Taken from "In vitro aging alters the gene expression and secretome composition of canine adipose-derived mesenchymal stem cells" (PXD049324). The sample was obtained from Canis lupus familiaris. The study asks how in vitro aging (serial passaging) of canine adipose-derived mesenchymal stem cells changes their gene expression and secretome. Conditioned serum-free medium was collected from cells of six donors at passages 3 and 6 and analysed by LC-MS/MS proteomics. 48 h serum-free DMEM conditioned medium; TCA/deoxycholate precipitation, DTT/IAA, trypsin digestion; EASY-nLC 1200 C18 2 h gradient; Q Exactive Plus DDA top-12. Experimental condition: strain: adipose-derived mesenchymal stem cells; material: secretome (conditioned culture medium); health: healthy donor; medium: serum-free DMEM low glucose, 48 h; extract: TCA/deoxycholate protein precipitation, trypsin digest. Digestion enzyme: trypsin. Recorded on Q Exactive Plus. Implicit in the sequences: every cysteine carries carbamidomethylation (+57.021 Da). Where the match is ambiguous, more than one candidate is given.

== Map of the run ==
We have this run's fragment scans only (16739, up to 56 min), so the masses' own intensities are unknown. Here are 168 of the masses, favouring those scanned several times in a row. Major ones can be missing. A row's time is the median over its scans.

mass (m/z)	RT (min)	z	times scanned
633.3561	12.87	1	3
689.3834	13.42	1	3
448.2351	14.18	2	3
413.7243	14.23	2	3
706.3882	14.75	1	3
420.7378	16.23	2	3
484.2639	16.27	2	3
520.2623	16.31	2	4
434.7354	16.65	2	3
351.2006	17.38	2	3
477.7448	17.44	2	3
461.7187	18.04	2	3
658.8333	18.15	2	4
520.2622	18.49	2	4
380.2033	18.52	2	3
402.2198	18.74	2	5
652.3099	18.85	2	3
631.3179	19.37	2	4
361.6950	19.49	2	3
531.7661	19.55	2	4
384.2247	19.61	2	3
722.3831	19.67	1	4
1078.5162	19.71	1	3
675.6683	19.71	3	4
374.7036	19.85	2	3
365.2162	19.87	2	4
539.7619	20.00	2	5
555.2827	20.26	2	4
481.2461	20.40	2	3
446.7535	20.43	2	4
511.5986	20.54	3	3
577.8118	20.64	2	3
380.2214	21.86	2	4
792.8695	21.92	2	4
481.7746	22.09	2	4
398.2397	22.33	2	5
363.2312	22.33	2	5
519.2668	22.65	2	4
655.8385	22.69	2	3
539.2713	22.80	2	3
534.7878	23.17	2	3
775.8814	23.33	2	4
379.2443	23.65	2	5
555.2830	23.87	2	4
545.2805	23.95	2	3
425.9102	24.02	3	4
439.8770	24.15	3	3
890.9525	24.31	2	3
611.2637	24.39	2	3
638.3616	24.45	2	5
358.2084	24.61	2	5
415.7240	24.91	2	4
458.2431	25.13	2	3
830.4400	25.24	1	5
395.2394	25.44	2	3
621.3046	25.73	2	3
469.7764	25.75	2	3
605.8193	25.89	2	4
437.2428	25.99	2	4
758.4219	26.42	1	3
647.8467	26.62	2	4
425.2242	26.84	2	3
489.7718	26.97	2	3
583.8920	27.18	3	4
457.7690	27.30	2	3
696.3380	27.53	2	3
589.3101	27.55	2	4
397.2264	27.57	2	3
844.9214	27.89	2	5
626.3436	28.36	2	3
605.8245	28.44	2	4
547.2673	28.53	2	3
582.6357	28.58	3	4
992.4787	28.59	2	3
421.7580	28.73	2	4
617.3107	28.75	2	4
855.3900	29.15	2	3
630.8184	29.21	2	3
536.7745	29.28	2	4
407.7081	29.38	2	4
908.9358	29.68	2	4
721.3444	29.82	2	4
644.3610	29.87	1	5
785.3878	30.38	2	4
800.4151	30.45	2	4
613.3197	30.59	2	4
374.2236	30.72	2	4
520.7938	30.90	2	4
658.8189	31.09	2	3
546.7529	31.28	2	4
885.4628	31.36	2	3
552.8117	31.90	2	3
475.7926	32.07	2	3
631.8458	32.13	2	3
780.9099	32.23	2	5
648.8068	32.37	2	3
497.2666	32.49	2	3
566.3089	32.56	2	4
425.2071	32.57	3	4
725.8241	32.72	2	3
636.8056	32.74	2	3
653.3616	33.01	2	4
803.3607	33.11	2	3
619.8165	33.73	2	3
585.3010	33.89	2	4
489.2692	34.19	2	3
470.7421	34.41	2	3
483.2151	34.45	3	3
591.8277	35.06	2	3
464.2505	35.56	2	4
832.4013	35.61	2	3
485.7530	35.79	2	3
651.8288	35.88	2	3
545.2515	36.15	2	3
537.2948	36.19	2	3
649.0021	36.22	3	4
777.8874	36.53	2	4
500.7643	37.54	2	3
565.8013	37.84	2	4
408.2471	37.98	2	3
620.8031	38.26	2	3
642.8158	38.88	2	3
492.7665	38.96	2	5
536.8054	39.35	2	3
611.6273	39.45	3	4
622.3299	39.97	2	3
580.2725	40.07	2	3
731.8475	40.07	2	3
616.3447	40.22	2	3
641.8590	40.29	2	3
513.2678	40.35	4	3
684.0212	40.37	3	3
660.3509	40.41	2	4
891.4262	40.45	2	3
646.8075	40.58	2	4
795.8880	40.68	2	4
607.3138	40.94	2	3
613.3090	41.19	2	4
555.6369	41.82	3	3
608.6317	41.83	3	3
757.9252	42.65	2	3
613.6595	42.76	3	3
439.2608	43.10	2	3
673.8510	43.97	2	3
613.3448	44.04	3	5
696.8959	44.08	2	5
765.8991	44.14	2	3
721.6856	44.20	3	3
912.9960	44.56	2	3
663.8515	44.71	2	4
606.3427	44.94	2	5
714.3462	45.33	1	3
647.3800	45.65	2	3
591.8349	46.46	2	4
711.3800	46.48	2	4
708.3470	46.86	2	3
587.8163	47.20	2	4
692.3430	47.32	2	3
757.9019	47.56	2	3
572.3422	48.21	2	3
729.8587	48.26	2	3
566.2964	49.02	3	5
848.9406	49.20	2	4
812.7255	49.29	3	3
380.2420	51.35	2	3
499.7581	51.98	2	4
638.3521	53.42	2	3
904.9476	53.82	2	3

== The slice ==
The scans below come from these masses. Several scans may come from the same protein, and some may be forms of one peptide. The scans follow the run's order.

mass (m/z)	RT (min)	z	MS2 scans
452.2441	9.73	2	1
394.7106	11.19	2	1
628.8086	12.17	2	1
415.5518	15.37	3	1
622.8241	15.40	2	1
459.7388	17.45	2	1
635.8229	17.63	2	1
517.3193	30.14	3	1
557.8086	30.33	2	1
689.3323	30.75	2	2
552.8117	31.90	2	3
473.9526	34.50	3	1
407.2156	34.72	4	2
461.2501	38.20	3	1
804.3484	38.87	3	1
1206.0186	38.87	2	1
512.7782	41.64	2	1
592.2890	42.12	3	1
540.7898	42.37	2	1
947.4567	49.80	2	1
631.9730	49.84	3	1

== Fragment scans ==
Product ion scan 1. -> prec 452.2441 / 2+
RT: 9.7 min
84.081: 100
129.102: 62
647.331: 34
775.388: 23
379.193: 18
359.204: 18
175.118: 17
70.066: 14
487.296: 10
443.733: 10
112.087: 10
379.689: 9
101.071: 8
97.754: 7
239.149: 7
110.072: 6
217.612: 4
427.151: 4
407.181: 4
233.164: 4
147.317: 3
Assignment: KQCKPSR (99%)
Protein: Insulin-like growth factor-binding protein 5 (IGFBP5, A0A8I3S915)
Peak assignments:
ion	m/z
immonium P	70.066
immonium K-NH3	84.081
immonium Q	101.071
immonium R-NH3	112.087
y1	175.118
b2-H2O	239.149
y3	359.204
y6-H2O++	379.193
y6-NH3++	379.689
parent-NH3++	443.733
y4	487.296
y5	647.331
y6	775.388

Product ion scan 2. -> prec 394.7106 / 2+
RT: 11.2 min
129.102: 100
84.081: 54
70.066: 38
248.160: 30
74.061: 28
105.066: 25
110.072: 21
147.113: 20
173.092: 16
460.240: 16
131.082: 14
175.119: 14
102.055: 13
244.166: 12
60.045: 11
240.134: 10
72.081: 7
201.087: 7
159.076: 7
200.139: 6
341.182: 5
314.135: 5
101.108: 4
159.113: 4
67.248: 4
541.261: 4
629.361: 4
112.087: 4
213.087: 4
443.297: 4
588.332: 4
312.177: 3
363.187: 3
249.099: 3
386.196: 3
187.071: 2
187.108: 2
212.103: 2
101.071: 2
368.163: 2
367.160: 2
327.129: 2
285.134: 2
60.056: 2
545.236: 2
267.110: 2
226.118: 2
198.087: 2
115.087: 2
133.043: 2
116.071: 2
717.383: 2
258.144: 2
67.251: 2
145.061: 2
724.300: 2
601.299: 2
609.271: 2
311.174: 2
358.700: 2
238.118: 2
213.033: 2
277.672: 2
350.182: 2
Assignment: AEKPDTK (99%)
Protein: 60S ribosomal protein L6 (LOC100856299, A0A8C0PVB3)
Peak assignments:
ion	m/z
immonium P	70.066
immonium T	74.061
immonium K-NH3	84.081
immonium K	101.108
immonium E	102.055
y1-H2O	129.102
y1	147.113
a2	173.092
b2	201.087
y2	248.160
b3-H2O	311.174
PDT internal	314.135
KPD internal	341.182
y3	363.187
parent-NH3++	386.196
y4	460.240
b5	541.261
y5	588.332
y6	717.383

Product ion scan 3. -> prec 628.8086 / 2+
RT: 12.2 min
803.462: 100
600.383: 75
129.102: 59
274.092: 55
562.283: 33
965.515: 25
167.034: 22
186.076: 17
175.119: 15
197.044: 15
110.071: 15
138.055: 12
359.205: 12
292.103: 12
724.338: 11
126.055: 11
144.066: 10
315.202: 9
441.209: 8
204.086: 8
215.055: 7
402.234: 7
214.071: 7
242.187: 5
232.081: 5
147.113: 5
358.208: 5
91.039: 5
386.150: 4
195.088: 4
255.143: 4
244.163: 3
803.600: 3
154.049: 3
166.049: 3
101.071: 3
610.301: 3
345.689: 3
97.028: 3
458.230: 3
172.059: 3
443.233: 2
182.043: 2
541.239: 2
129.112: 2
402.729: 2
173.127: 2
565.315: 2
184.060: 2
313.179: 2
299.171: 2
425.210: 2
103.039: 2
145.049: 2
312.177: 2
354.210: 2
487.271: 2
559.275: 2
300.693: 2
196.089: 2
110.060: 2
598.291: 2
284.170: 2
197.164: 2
Assignment: unidentified

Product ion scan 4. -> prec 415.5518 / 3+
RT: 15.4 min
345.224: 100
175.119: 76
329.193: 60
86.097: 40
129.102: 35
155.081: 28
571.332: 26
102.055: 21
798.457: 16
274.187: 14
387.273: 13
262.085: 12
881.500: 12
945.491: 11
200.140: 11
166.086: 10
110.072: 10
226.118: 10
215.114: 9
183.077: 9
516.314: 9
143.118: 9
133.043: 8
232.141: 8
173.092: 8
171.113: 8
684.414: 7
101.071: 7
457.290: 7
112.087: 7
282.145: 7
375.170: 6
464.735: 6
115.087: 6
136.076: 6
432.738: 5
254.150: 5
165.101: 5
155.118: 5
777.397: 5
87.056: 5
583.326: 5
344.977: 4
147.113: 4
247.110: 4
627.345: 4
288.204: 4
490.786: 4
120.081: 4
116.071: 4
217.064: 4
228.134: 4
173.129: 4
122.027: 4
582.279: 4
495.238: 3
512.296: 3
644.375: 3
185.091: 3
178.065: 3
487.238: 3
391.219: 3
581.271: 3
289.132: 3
Assignment: EAVM[Oxidation]NINKPGR (99%)
Protein: Vitamin K-dependent protein S (A0A8C0NJL7)
Peak assignments:
ion	m/z
immonium L/I	86.097
immonium N	87.056
a1	102.055
immonium R-NH3	112.087
AV-CO internal	143.118
PG internal	155.081
y3++	165.101
AV internal	171.113
a2	173.092
y1	175.119
b2-H2O	183.077
NI-CO internal	200.140
y2-NH3	215.114
NI internal	228.134
y2	232.141
VM[Oxidation] internal	247.110
M[Oxidation]N internal	262.085
b3-H2O	282.145
y3	329.193
M[Oxidation]NI internal	375.170
y7-NH3++	391.219
y4	457.290
y8-NH3++	464.735
y5	571.332
y6	684.414
y7	798.457
y8-CH4SO	881.500
y8	945.491

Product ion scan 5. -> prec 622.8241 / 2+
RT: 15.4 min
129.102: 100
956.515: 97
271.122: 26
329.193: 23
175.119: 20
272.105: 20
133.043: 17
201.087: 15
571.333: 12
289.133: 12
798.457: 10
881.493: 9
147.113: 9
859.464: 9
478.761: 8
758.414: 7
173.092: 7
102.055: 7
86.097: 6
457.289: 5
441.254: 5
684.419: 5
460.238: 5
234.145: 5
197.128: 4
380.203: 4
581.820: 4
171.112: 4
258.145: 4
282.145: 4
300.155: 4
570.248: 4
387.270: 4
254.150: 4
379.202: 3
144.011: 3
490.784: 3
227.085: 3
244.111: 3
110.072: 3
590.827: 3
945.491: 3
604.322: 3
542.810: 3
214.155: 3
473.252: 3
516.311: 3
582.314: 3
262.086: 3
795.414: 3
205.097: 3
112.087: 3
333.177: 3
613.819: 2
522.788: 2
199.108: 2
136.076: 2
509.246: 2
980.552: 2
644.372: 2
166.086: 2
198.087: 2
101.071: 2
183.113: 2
The same neutral mass as scan 4, at another charge and at about the same time. Recurring here: that scan's y1, y3, y4, y5, y6, y7 and y8.
Assignment: EAVM[Oxidation]NINKPGR (99%)
Protein: Vitamin K-dependent protein S (A0A8C0NJL7)
Peak assignments:
ion	m/z
immonium L/I	86.097
a1	102.055
immonium R-NH3	112.087
a2	173.092
y1	175.119
b2	201.087
b3-H2O	282.145
b3	300.155
y3	329.193
y8-CH4SO++	441.254
y4	457.289
y8++	473.252
y9-CH4SO++	490.784
y9++	522.788
y5	571.333
parent-CH4SO++	590.827
parent-H2O++	613.819
y6	684.419
y7	798.457
y8-CH4SO	881.493
y8	945.491
Probably mixed in: CKPTNQEIVR [z=2] - b2 289.133, y3 387.270, y4 516.311, y5 644.372, y6 758.414, y7 859.464, y8 956.515

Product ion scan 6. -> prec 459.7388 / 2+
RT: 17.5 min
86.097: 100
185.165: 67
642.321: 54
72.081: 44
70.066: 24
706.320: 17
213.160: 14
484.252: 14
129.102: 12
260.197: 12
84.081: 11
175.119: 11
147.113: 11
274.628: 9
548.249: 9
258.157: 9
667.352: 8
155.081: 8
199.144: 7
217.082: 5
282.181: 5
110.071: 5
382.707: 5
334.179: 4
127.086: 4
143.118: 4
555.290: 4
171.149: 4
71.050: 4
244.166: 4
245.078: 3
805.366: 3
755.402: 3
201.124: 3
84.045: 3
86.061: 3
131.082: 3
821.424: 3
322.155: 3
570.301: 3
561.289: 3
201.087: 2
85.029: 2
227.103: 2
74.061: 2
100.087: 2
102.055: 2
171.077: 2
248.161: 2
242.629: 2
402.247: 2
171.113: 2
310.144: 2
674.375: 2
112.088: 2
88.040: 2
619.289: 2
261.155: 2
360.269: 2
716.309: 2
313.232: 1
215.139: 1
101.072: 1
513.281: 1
Assignment: VISAPEM[Oxidation]R (99%)
Protein: Insulin-like growth factor-binding protein 5 (IGFBP5, A0A8I3S915)
Peak assignments:
ion	m/z
immonium P	70.066
immonium V	72.081
immonium E-H2O	84.045
immonium L/I	86.097
immonium E	102.055
immonium R-NH3	112.088
y1	175.119
a2	185.165
IS internal	201.124
b2	213.160
PE internal	227.103
y4-CH4SO++	242.629
y2-CH4SO	258.157
y4++	274.628
b3-H2O	282.181
y5++	310.144
y2	322.155
y4-CH4SO	484.252
y4	548.249
y5-CH4SO	555.290
y5	619.289
y6-CH4SO	642.321
y6	706.320
y7-CH4SO	755.402

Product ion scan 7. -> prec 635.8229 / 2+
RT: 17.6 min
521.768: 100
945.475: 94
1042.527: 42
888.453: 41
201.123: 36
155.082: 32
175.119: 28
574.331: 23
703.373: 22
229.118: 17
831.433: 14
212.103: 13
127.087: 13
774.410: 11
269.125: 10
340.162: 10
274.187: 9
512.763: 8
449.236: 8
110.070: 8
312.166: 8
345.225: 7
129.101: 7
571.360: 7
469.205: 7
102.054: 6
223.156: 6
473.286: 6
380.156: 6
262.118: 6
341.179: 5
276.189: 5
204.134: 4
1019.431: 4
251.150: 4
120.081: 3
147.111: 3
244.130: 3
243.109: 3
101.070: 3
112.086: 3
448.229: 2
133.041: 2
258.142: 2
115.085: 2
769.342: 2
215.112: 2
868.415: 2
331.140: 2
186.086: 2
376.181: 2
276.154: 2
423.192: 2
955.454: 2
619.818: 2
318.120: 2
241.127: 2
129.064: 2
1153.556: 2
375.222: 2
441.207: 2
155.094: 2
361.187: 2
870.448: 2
Assignment: VEPGGGAETQAVR (99%)
Protein: Filamin C (FLNC, A0A8C0SKS1)
Peak assignments:
ion	m/z
immonium Q	101.070
immonium E	102.054
immonium R-NH3	112.086
PG-CO internal	127.087
GA internal	129.064
PG internal	155.082
y1	175.119
GGA internal	186.086
a2	201.123
PGG internal	212.103
b2	229.118
GGGA internal	243.109
PGGG internal	269.125
y2	274.187
PGGGA internal	340.162
y3	345.225
PGGGAE internal	469.205
y4	473.286
y11-H2O++	512.763
y11++	521.768
y5	574.331
y6	703.373
y7	774.410
y8	831.433
y9-H2O	870.448
y9	888.453
y10	945.475
y11	1042.527
y12-H2O	1153.556

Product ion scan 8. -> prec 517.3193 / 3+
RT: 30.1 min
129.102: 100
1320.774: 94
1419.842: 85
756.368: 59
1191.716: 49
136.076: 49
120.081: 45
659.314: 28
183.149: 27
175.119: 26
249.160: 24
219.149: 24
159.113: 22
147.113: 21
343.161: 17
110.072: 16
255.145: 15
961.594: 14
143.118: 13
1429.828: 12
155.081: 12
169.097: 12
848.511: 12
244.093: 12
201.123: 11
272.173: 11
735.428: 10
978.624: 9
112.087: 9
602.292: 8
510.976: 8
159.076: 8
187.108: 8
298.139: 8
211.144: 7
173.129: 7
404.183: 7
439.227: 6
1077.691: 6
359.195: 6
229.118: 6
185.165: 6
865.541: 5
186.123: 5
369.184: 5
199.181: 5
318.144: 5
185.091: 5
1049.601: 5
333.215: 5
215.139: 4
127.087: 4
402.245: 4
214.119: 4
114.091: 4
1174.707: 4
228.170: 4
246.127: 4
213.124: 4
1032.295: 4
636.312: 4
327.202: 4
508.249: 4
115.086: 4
Assignment: KVENVLIRPINPR via the M+2 peak (99%)
Protein: Vitamin K-dependent protein S (A0A8C0NJL7)
Peak assignments:
ion	m/z
immonium R-NH3	112.087
y1	175.119
b2-NH3	211.144
b2	228.170
y2-NH3	255.145
y2	272.173
NVL internal	327.202
VEN internal	343.161
y3-NH3	369.184
parent-NH3+++	510.976
y6-NH3	735.428
y7-NH3	848.511
y7	865.541
y8-NH3	961.594
y8	978.624
y9	1077.691
y10-NH3	1174.707
y11	1320.774
y12	1419.842

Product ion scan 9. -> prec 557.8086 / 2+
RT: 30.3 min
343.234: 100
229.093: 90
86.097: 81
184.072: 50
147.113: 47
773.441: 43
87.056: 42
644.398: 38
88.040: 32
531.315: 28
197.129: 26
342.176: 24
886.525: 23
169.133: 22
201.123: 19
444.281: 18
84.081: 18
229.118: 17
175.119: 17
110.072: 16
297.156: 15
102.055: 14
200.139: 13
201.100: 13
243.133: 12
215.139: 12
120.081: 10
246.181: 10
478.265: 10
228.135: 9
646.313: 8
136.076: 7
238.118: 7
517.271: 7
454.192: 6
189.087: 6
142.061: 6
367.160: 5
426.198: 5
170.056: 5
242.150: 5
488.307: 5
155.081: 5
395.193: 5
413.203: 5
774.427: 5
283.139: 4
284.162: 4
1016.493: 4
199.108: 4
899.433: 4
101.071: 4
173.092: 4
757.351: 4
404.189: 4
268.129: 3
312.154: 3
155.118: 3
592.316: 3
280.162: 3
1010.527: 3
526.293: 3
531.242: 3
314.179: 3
Assignment: NNLELSTPVK (99%)
Protein: Vitamin K-dependent protein S (A0A8C0NJL7)
Peak assignments:
ion	m/z
immonium K-NH3	84.081
immonium L/I	86.097
a1	87.056
immonium E	102.055
y1	147.113
PV-CO internal	169.133
ST internal	189.087
PV internal	197.129
TP internal	199.108
NL-CO internal	200.139
a2	201.100
LS internal	201.123
LE-CO internal	215.139
NL internal	228.135
b2	229.093
LE internal	243.133
y2	246.181
a3	314.179
b3	342.176
y3	343.234
y4	444.281
b4-NH3	454.192
y5	531.315
y6	644.398
y7	773.441
y8	886.525

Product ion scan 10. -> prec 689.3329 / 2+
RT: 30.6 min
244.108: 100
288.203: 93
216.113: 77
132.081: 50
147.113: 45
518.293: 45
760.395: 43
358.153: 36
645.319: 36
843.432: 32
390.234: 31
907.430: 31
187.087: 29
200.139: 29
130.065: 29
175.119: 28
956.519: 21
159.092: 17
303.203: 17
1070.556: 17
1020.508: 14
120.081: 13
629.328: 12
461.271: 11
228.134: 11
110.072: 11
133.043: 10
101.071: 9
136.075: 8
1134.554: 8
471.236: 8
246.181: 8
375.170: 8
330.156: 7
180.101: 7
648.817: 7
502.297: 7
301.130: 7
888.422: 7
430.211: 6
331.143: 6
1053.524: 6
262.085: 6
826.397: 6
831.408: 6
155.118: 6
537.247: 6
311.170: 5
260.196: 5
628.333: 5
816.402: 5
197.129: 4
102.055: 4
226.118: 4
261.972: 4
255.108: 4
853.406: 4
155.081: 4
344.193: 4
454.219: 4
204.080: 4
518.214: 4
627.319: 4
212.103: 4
Assignment: GWNLM[Oxidation]NQGASGVK (99%)
Protein: Vitamin K-dependent protein S (A0A8C0NJL7)
Peak assignments:
ion	m/z
immonium Q	101.071
y1	147.113
immonium W	159.092
NL-CO internal	200.139
a2	216.113
NL internal	228.134
b2	244.108
y2	246.181
M[Oxidation]N internal	262.085
WN internal	301.130
y3	303.203
a3	330.156
b3	358.153
NLM[Oxidation] internal	375.170
y4	390.234
y9++	454.219
y5	461.271
b4	471.236
y6	518.293
y7-NH3	629.328
y8	760.395
y9-CH4SO	843.432
y9	907.430
y10-CH4SO	956.519
y10	1020.508
y11-CH4SO	1070.556
y11	1134.554

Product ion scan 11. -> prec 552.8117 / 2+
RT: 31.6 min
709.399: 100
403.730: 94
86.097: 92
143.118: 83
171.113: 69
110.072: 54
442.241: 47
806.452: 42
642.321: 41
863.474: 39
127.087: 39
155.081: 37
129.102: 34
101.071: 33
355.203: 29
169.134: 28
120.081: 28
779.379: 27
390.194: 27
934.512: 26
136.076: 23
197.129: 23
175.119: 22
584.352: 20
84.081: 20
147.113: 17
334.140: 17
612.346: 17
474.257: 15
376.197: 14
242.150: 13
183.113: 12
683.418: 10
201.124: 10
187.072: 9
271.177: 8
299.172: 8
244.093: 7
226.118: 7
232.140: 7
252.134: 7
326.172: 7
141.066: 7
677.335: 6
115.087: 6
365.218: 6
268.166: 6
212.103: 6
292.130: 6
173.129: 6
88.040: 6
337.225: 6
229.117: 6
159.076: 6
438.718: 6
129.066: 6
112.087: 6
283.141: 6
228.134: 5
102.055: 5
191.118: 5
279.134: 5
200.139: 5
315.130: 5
Assignment: no peptide assigned

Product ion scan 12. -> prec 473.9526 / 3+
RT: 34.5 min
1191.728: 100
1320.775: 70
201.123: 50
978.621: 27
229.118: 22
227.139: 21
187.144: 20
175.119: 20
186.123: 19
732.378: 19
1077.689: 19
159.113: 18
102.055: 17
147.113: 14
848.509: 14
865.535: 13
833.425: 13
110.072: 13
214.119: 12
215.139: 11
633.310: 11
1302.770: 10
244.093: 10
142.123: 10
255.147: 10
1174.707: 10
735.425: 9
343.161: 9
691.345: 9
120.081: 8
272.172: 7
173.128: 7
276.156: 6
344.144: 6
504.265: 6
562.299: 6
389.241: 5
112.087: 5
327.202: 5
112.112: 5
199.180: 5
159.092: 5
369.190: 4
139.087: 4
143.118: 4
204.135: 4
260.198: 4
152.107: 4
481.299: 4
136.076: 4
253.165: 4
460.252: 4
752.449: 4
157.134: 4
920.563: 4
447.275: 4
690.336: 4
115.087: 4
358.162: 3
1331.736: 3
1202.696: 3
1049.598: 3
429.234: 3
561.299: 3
Assignment: VENVLIRPINPR (99%)
Protein: Vitamin K-dependent protein S (A0A8C0NJL7)
Peak assignments:
ion	m/z
immonium E	102.055
immonium R-NH3	112.087
y1	175.119
NV-CO internal	186.123
a2	201.123
NV internal	214.119
b2	229.118
EN internal	244.093
y2-NH3	255.147
y2	272.172
NVL internal	327.202
b3	343.161
y3-NH3	369.190
y8-NH3++	481.299
y6-NH3	735.425
y6	752.449
y7-NH3	848.509
y7	865.535
y8	978.621
y9	1077.689
y10-NH3	1174.707
y10	1191.728
y11-H2O	1302.770
y11	1320.775

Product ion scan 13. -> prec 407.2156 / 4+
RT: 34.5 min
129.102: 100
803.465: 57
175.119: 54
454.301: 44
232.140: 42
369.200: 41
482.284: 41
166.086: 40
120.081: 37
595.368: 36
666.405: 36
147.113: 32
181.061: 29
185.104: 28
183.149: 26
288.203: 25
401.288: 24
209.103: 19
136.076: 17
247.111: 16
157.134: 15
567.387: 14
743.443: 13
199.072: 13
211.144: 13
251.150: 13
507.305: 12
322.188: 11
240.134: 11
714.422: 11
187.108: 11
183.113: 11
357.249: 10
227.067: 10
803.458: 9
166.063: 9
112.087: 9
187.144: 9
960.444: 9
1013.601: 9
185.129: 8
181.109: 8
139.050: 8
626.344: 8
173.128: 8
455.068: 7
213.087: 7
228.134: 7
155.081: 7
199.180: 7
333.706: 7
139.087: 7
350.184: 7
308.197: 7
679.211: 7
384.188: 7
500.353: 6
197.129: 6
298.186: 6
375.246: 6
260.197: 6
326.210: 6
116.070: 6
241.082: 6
Assignment: [Gln->pyro-Glu]-QDEEKPLHALLHGR (99%)
Protein: Insulin-like growth factor-binding protein 5 (IGFBP5, A0A8I3S915)
Peak assignments:
ion	m/z
immonium R-NH3	112.087
y1	175.119
y3++	185.104
a2	199.072
b2	227.067
y2	232.140
y5++	298.186
LHA internal	322.188
y6++	333.706
y3	369.200
y4	482.284
y9++	507.305
y5	595.368
y6	666.405
y7	803.465
b8	960.444
y9	1013.601

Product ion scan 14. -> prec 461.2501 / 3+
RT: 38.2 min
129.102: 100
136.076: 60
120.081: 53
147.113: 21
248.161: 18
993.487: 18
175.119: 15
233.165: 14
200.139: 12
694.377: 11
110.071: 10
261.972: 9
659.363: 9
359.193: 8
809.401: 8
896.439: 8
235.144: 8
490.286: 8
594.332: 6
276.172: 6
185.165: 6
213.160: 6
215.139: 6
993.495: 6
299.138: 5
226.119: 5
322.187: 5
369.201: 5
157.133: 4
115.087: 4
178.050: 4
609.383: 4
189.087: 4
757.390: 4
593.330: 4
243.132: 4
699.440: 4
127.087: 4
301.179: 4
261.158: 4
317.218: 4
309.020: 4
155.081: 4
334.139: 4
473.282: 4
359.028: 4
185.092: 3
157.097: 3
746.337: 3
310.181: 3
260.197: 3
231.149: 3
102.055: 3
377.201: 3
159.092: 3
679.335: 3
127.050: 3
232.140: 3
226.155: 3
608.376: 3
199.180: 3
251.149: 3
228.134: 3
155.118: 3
Assignment: LFKPSN[Deamidated]GFLETK (99%)
Protein: Vitamin K-dependent protein S (A0A8C0NJL7)
Peak assignments:
ion	m/z
immonium E	102.055
immonium F	120.081
y1-H2O	129.102
y1	147.113
a2	233.165
b4-NH3++	235.144
y2	248.161
b2	261.158
y3-H2O	359.193
y3	377.201
y4	490.286
y6	694.377
y7	809.401
y8	896.439
y9	993.487

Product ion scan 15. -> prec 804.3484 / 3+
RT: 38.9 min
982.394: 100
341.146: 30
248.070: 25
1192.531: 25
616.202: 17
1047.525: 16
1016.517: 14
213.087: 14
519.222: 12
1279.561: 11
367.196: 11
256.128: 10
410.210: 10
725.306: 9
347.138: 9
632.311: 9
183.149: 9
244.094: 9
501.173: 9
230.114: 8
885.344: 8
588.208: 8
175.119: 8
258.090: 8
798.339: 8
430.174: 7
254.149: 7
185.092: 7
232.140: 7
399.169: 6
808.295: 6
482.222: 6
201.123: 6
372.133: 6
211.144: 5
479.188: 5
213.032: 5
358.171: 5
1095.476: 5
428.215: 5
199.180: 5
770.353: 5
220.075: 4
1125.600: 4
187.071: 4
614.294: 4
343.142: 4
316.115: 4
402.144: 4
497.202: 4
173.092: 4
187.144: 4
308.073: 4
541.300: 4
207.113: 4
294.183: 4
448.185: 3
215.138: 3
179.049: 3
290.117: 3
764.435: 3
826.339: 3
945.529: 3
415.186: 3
Assignment: SCVTAIPDQCSPLPCNEDGYK (99%)
Protein: a variant or close relative of Vitamin K-dependent protein S (A0A8C0NJL7)
Peak assignments:
ion	m/z
TA internal	173.092
IP-CO internal	183.149
SP internal	185.092
VT internal	201.123
IP internal	211.144
PD internal	213.087
a2	220.075
DQ internal	244.094
b2	248.070
PC internal	258.090
PDQ internal	341.146
b3	347.138
y3	367.196
PCN internal	372.133
b4-H2O	430.174
b4	448.185
y4	482.222
PDQC internal	501.173
b5	519.222
PDQCS internal	588.208
b6-H2O	614.294
PCNED internal	616.202
b6	632.311
y6	725.306
parent-H2O+++	798.339
y7	885.344
y8	982.394
y9	1095.476
y10	1192.531
y11	1279.561

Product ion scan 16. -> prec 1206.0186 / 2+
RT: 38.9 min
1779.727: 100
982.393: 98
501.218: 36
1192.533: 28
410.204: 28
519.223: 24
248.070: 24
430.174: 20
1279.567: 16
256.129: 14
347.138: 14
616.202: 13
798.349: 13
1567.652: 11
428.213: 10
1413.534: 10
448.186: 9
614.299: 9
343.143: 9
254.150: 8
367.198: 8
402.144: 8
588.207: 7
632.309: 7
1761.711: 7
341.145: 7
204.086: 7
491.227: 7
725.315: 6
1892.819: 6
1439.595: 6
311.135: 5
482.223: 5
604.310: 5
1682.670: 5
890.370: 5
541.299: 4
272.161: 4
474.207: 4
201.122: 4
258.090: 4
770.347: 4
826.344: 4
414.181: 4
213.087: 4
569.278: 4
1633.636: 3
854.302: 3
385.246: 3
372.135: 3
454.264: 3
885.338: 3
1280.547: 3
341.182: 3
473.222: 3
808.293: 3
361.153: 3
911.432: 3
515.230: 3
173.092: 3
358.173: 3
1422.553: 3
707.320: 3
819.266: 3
The same neutral mass as scan 15, at another charge and at about the same time. The peaks in common include that scan's b6, y3, y4, y6, y7, y8, y10 and y11.
Assignment: SCVTAIPDQCSPLPCNEDGYK (99%)
Protein: a variant or close relative of Vitamin K-dependent protein S (A0A8C0NJL7)
Peak assignments:
ion	m/z
TA internal	173.092
VT internal	201.122
PD internal	213.087
b2	248.070
VTA-H2O internal	254.150
PC internal	258.090
VTA internal	272.161
PDQ internal	341.145
CVT-H2O internal	343.143
b3	347.138
CVT internal	361.153
y3	367.198
PCN internal	372.135
VTAI internal	385.246
b4-H2O	430.174
b4	448.186
y4	482.223
a5	491.227
b5-H2O	501.218
b5	519.223
PDQCS internal	588.207
a6	604.310
b6-H2O	614.299
PCNED internal	616.202
b6	632.309
y6	725.315
y7	885.338
y15++	890.370
y8	982.393
y10	1192.533
y11	1279.567
y12-NH3	1422.553
y12	1439.595
y13	1567.652
y14	1682.670
y15-H2O	1761.711
y15	1779.727
y16	1892.819

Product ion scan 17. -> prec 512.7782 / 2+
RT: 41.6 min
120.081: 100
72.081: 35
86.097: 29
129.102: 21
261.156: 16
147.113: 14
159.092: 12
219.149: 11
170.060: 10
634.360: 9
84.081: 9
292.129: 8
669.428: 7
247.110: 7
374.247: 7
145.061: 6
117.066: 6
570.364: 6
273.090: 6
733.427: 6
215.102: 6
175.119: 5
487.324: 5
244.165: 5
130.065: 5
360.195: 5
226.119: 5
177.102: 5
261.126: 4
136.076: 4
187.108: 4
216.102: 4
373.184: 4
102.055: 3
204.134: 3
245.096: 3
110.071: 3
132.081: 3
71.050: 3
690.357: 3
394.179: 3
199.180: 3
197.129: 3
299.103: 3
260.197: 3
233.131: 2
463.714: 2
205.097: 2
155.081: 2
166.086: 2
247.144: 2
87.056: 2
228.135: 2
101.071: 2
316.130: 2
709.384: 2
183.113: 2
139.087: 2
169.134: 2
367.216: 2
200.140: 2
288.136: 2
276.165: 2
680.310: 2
Assignment: SGFVM[Oxidation]LLNK (99%)
Protein: Vitamin K-dependent protein S (A0A8C0NJL7)
Peak assignments:
ion	m/z
immonium V	72.081
immonium K-NH3	84.081
immonium L/I	86.097
immonium N	87.056
a2	117.066
immonium F	120.081
y1-H2O	129.102
b2	145.061
y1	147.113
GF-CO internal	177.102
LN-CO internal	200.140
GF internal	205.097
FV-CO internal	219.149
LN internal	228.135
M[Oxidation]L-CO internal	233.131
y4++	244.165
VM[Oxidation] internal	247.110
FV internal	247.144
M[Oxidation]L internal	261.126
y2	261.156
b3	292.129
VM[Oxidation]L internal	360.195
y6++	367.216
b4-H2O	373.184
FVM[Oxidation] internal	394.179
y4	487.324
y5-CH4SO	570.364
y5	634.360
y6-CH4SO	669.428
y6	733.427

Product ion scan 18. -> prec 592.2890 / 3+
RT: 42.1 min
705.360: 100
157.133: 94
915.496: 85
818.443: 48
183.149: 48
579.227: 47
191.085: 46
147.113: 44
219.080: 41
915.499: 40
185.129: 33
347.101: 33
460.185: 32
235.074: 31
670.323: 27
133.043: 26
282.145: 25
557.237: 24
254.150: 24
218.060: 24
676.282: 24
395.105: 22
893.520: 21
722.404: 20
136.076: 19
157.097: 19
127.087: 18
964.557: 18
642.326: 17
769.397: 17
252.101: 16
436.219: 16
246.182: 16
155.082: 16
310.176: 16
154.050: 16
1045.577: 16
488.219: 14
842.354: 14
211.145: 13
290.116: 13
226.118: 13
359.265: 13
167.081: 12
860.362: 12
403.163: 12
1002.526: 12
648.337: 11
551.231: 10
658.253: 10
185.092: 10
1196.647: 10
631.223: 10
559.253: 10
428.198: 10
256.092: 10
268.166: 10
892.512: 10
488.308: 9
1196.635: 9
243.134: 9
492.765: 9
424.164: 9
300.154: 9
Assignment: ALSM[Oxidation]CPPSPLGCELVK (99%)
Protein: Insulin-like growth factor-binding protein 5 (IGFBP5, A0A8I3S915)
Peak assignments:
ion	m/z
immonium C(cam)	133.043
y1	147.113
PS-CO internal	157.097
a2	157.133
PS-H2O internal	167.081
PL-CO internal	183.149
PS internal	185.092
b2	185.129
PL internal	211.145
GC internal	218.060
SM[Oxidation] internal	235.074
EL internal	243.134
y2	246.182
b3-H2O	254.150
PLG internal	268.166
PPS internal	282.145
GCE internal	347.101
y3	359.265
SM[Oxidation]C internal	395.105
CEL internal	403.163
PLGC internal	428.198
LGCE internal	460.185
y4	488.308
y9-H2O++	492.765
a5	551.231
PLGCE internal	557.237
b5	579.227
y5	648.337
y12-NH3++	670.323
b6	676.282
y6	705.360
y7	818.443
b8-H2O	842.354
b8	860.362
y8	915.496
y9	1002.526
y11	1196.635

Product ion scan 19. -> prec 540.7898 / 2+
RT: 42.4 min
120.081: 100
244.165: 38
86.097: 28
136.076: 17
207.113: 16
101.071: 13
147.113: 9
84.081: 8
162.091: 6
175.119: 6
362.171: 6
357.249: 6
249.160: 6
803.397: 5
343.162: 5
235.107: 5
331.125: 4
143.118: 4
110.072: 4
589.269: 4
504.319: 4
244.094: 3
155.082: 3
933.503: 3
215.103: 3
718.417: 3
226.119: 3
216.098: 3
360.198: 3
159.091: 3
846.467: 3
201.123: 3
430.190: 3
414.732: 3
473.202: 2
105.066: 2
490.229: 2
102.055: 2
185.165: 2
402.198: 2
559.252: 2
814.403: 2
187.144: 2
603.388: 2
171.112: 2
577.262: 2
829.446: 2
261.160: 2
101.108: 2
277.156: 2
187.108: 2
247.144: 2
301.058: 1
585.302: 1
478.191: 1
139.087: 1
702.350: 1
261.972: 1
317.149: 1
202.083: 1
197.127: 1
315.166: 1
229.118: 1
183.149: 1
Assignment: FSQDVFLPK (99%)
Protein: Aspartate aminotransferase (GOT2, A0A8I3MPF7)
Peak assignments:
ion	m/z
immonium K-NH3	84.081
immonium L/I	86.097
immonium Q	101.071
immonium K	101.108
immonium F	120.081
y1	147.113
DV-CO internal	187.108
a2	207.113
DV internal	215.103
SQ internal	216.098
b2	235.107
QD internal	244.094
y2	244.165
VF internal	247.144
FL internal	261.160
SQD internal	331.125
QDV internal	343.162
y3	357.249
DVF internal	362.171
y7-H2O++	414.732
SQDV internal	430.190
b4	478.191
QDVF internal	490.229
y4	504.319
b5-H2O	559.252
b5	577.262
y5	603.388
y6	718.417
y7-NH3	829.446
y7	846.467
y8	933.503

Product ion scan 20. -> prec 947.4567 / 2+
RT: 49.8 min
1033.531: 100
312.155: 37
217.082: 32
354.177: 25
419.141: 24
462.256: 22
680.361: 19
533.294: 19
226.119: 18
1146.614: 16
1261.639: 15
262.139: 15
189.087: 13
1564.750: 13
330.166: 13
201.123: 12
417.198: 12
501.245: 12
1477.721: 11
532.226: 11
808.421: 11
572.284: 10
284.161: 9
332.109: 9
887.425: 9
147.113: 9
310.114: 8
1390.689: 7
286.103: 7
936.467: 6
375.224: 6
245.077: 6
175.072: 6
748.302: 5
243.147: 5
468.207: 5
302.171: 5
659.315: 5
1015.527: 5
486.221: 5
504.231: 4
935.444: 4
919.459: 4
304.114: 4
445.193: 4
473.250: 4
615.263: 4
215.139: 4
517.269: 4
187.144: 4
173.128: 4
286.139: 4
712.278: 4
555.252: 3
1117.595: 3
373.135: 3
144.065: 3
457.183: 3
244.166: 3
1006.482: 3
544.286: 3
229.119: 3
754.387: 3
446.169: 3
Assignment: DTISSEDLPQQFASLDK (99%)
Protein: Vitamin K-dependent protein S (A0A8C0NJL7)
Peak assignments:
ion	m/z
y1	147.113
IS-CO internal	173.128
SS internal	175.072
TI-CO internal	187.144
a2	189.087
IS internal	201.123
TI internal	215.139
b2	217.082
PQ internal	226.119
DL internal	229.119
ED internal	245.077
y2	262.139
SSE-H2O internal	286.103
a3	302.171
SSE internal	304.114
b3-H2O	312.155
b3	330.166
SED internal	332.109
PQQ internal	354.177
y3	375.224
b4	417.198
SSED internal	419.141
SEDL internal	445.193
y4	462.256
b5-H2O	486.221
PQQF internal	501.245
b5	504.231
y9++	517.269
y5	533.294
PQQFA internal	572.284
b6-H2O	615.263
PQQFAS internal	659.315
y6	680.361
b7	748.302
y7	808.421
y8-NH3	919.459
y9-H2O	1015.527
y9	1033.531
y10	1146.614
y11	1261.639
y12	1390.689
y13	1477.721
y14	1564.750

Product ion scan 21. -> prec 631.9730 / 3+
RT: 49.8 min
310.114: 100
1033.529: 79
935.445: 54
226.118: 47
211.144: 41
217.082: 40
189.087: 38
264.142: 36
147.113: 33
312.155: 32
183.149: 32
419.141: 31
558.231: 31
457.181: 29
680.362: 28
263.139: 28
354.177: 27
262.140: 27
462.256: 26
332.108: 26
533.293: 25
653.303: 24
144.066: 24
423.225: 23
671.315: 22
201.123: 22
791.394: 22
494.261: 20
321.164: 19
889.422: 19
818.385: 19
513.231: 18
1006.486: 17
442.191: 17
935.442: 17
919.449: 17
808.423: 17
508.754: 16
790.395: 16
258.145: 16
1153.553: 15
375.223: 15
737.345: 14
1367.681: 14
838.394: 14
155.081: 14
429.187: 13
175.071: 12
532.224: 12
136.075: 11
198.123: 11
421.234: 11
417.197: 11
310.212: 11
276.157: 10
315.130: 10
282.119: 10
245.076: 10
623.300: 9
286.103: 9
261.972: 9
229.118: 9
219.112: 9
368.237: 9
Same neutral mass as scan 20, in a different charge state and at about the same time. Recurring here: scan 20's y1, y2, y3, y4, y5, y6, y7 and y9.
Assignment: DTISSEDLPQQFASLDK (99%)
Protein: Vitamin K-dependent protein S (A0A8C0NJL7)
Peak assignments:
ion	m/z
y1	147.113
a2	189.087
b2	217.082
y5-H2O++	258.145
y2	262.140
b3-H2O	312.155
SED internal	332.108
PQQ internal	354.177
y3	375.223
b4	417.197
SSED internal	419.141
y4	462.256
y9-NH3++	508.754
y5	533.293
y6	680.362
y7-NH3	791.394
y7	808.423
y8-NH3	919.449
y9	1033.529

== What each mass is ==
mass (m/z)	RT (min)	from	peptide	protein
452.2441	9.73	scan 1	KQCKPSR	IGFBP5
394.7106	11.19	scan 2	AEKPDTK	60S ribosomal protein L6 (A0A8C0PVB3)
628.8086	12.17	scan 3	unlabelled	-
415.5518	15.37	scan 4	EAVM[Oxidation]NINKPGR	Vitamin K-dependent protein S (A0A8C0NJL7)
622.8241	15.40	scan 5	EAVM[Oxidation]NINKPGR	Vitamin K-dependent protein S (A0A8C0NJL7)
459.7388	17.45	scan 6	VISAPEM[Oxidation]R	IGFBP5
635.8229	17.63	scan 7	VEPGGGAETQAVR	FLNC
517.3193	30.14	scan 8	KVENVLIRPINPR via the M+2 peak	Vitamin K-dependent protein S (A0A8C0NJL7)
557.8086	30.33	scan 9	NNLELSTPVK	Vitamin K-dependent protein S (A0A8C0NJL7)
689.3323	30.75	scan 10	GWNLM[Oxidation]NQGASGVK	Vitamin K-dependent protein S (A0A8C0NJL7)
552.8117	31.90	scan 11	unlabelled	-
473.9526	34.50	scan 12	VENVLIRPINPR	Vitamin K-dependent protein S (A0A8C0NJL7)
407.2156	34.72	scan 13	[Gln->pyro-Glu]-QDEEKPLHALLHGR	IGFBP5
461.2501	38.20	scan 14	LFKPSN[Deamidated]GFLETK	Vitamin K-dependent protein S (A0A8C0NJL7)
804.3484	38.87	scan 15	SCVTAIPDQCSPLPCNEDGYK	a variant or close relative of Vitamin K-dependent protein S (A0A8C0NJL7)
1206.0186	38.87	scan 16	SCVTAIPDQCSPLPCNEDGYK	a variant or close relative of Vitamin K-dependent protein S (A0A8C0NJL7)
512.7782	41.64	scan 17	SGFVM[Oxidation]LLNK	Vitamin K-dependent protein S (A0A8C0NJL7)
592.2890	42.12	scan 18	ALSM[Oxidation]CPPSPLGCELVK	IGFBP5
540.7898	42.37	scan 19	FSQDVFLPK	GOT2
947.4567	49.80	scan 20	DTISSEDLPQQFASLDK	Vitamin K-dependent protein S (A0A8C0NJL7)
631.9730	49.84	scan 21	DTISSEDLPQQFASLDK	Vitamin K-dependent protein S (A0A8C0NJL7)

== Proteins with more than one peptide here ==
- Scans 1, 6, 13 and 18: 4 peptides of Insulin-like growth factor-binding protein 5 (IGFBP5, A0A8I3S915). These scans cover residues 33-48, 83-96, 176-183 and 227-233 of its 282 residues.
- Scans 4, 5, 8, 9, 10, 12, 14, 15, 16, 17, 20 and 21: 9 peptides of Vitamin K-dependent protein S (A0A8C0NJL7) or of its close relatives.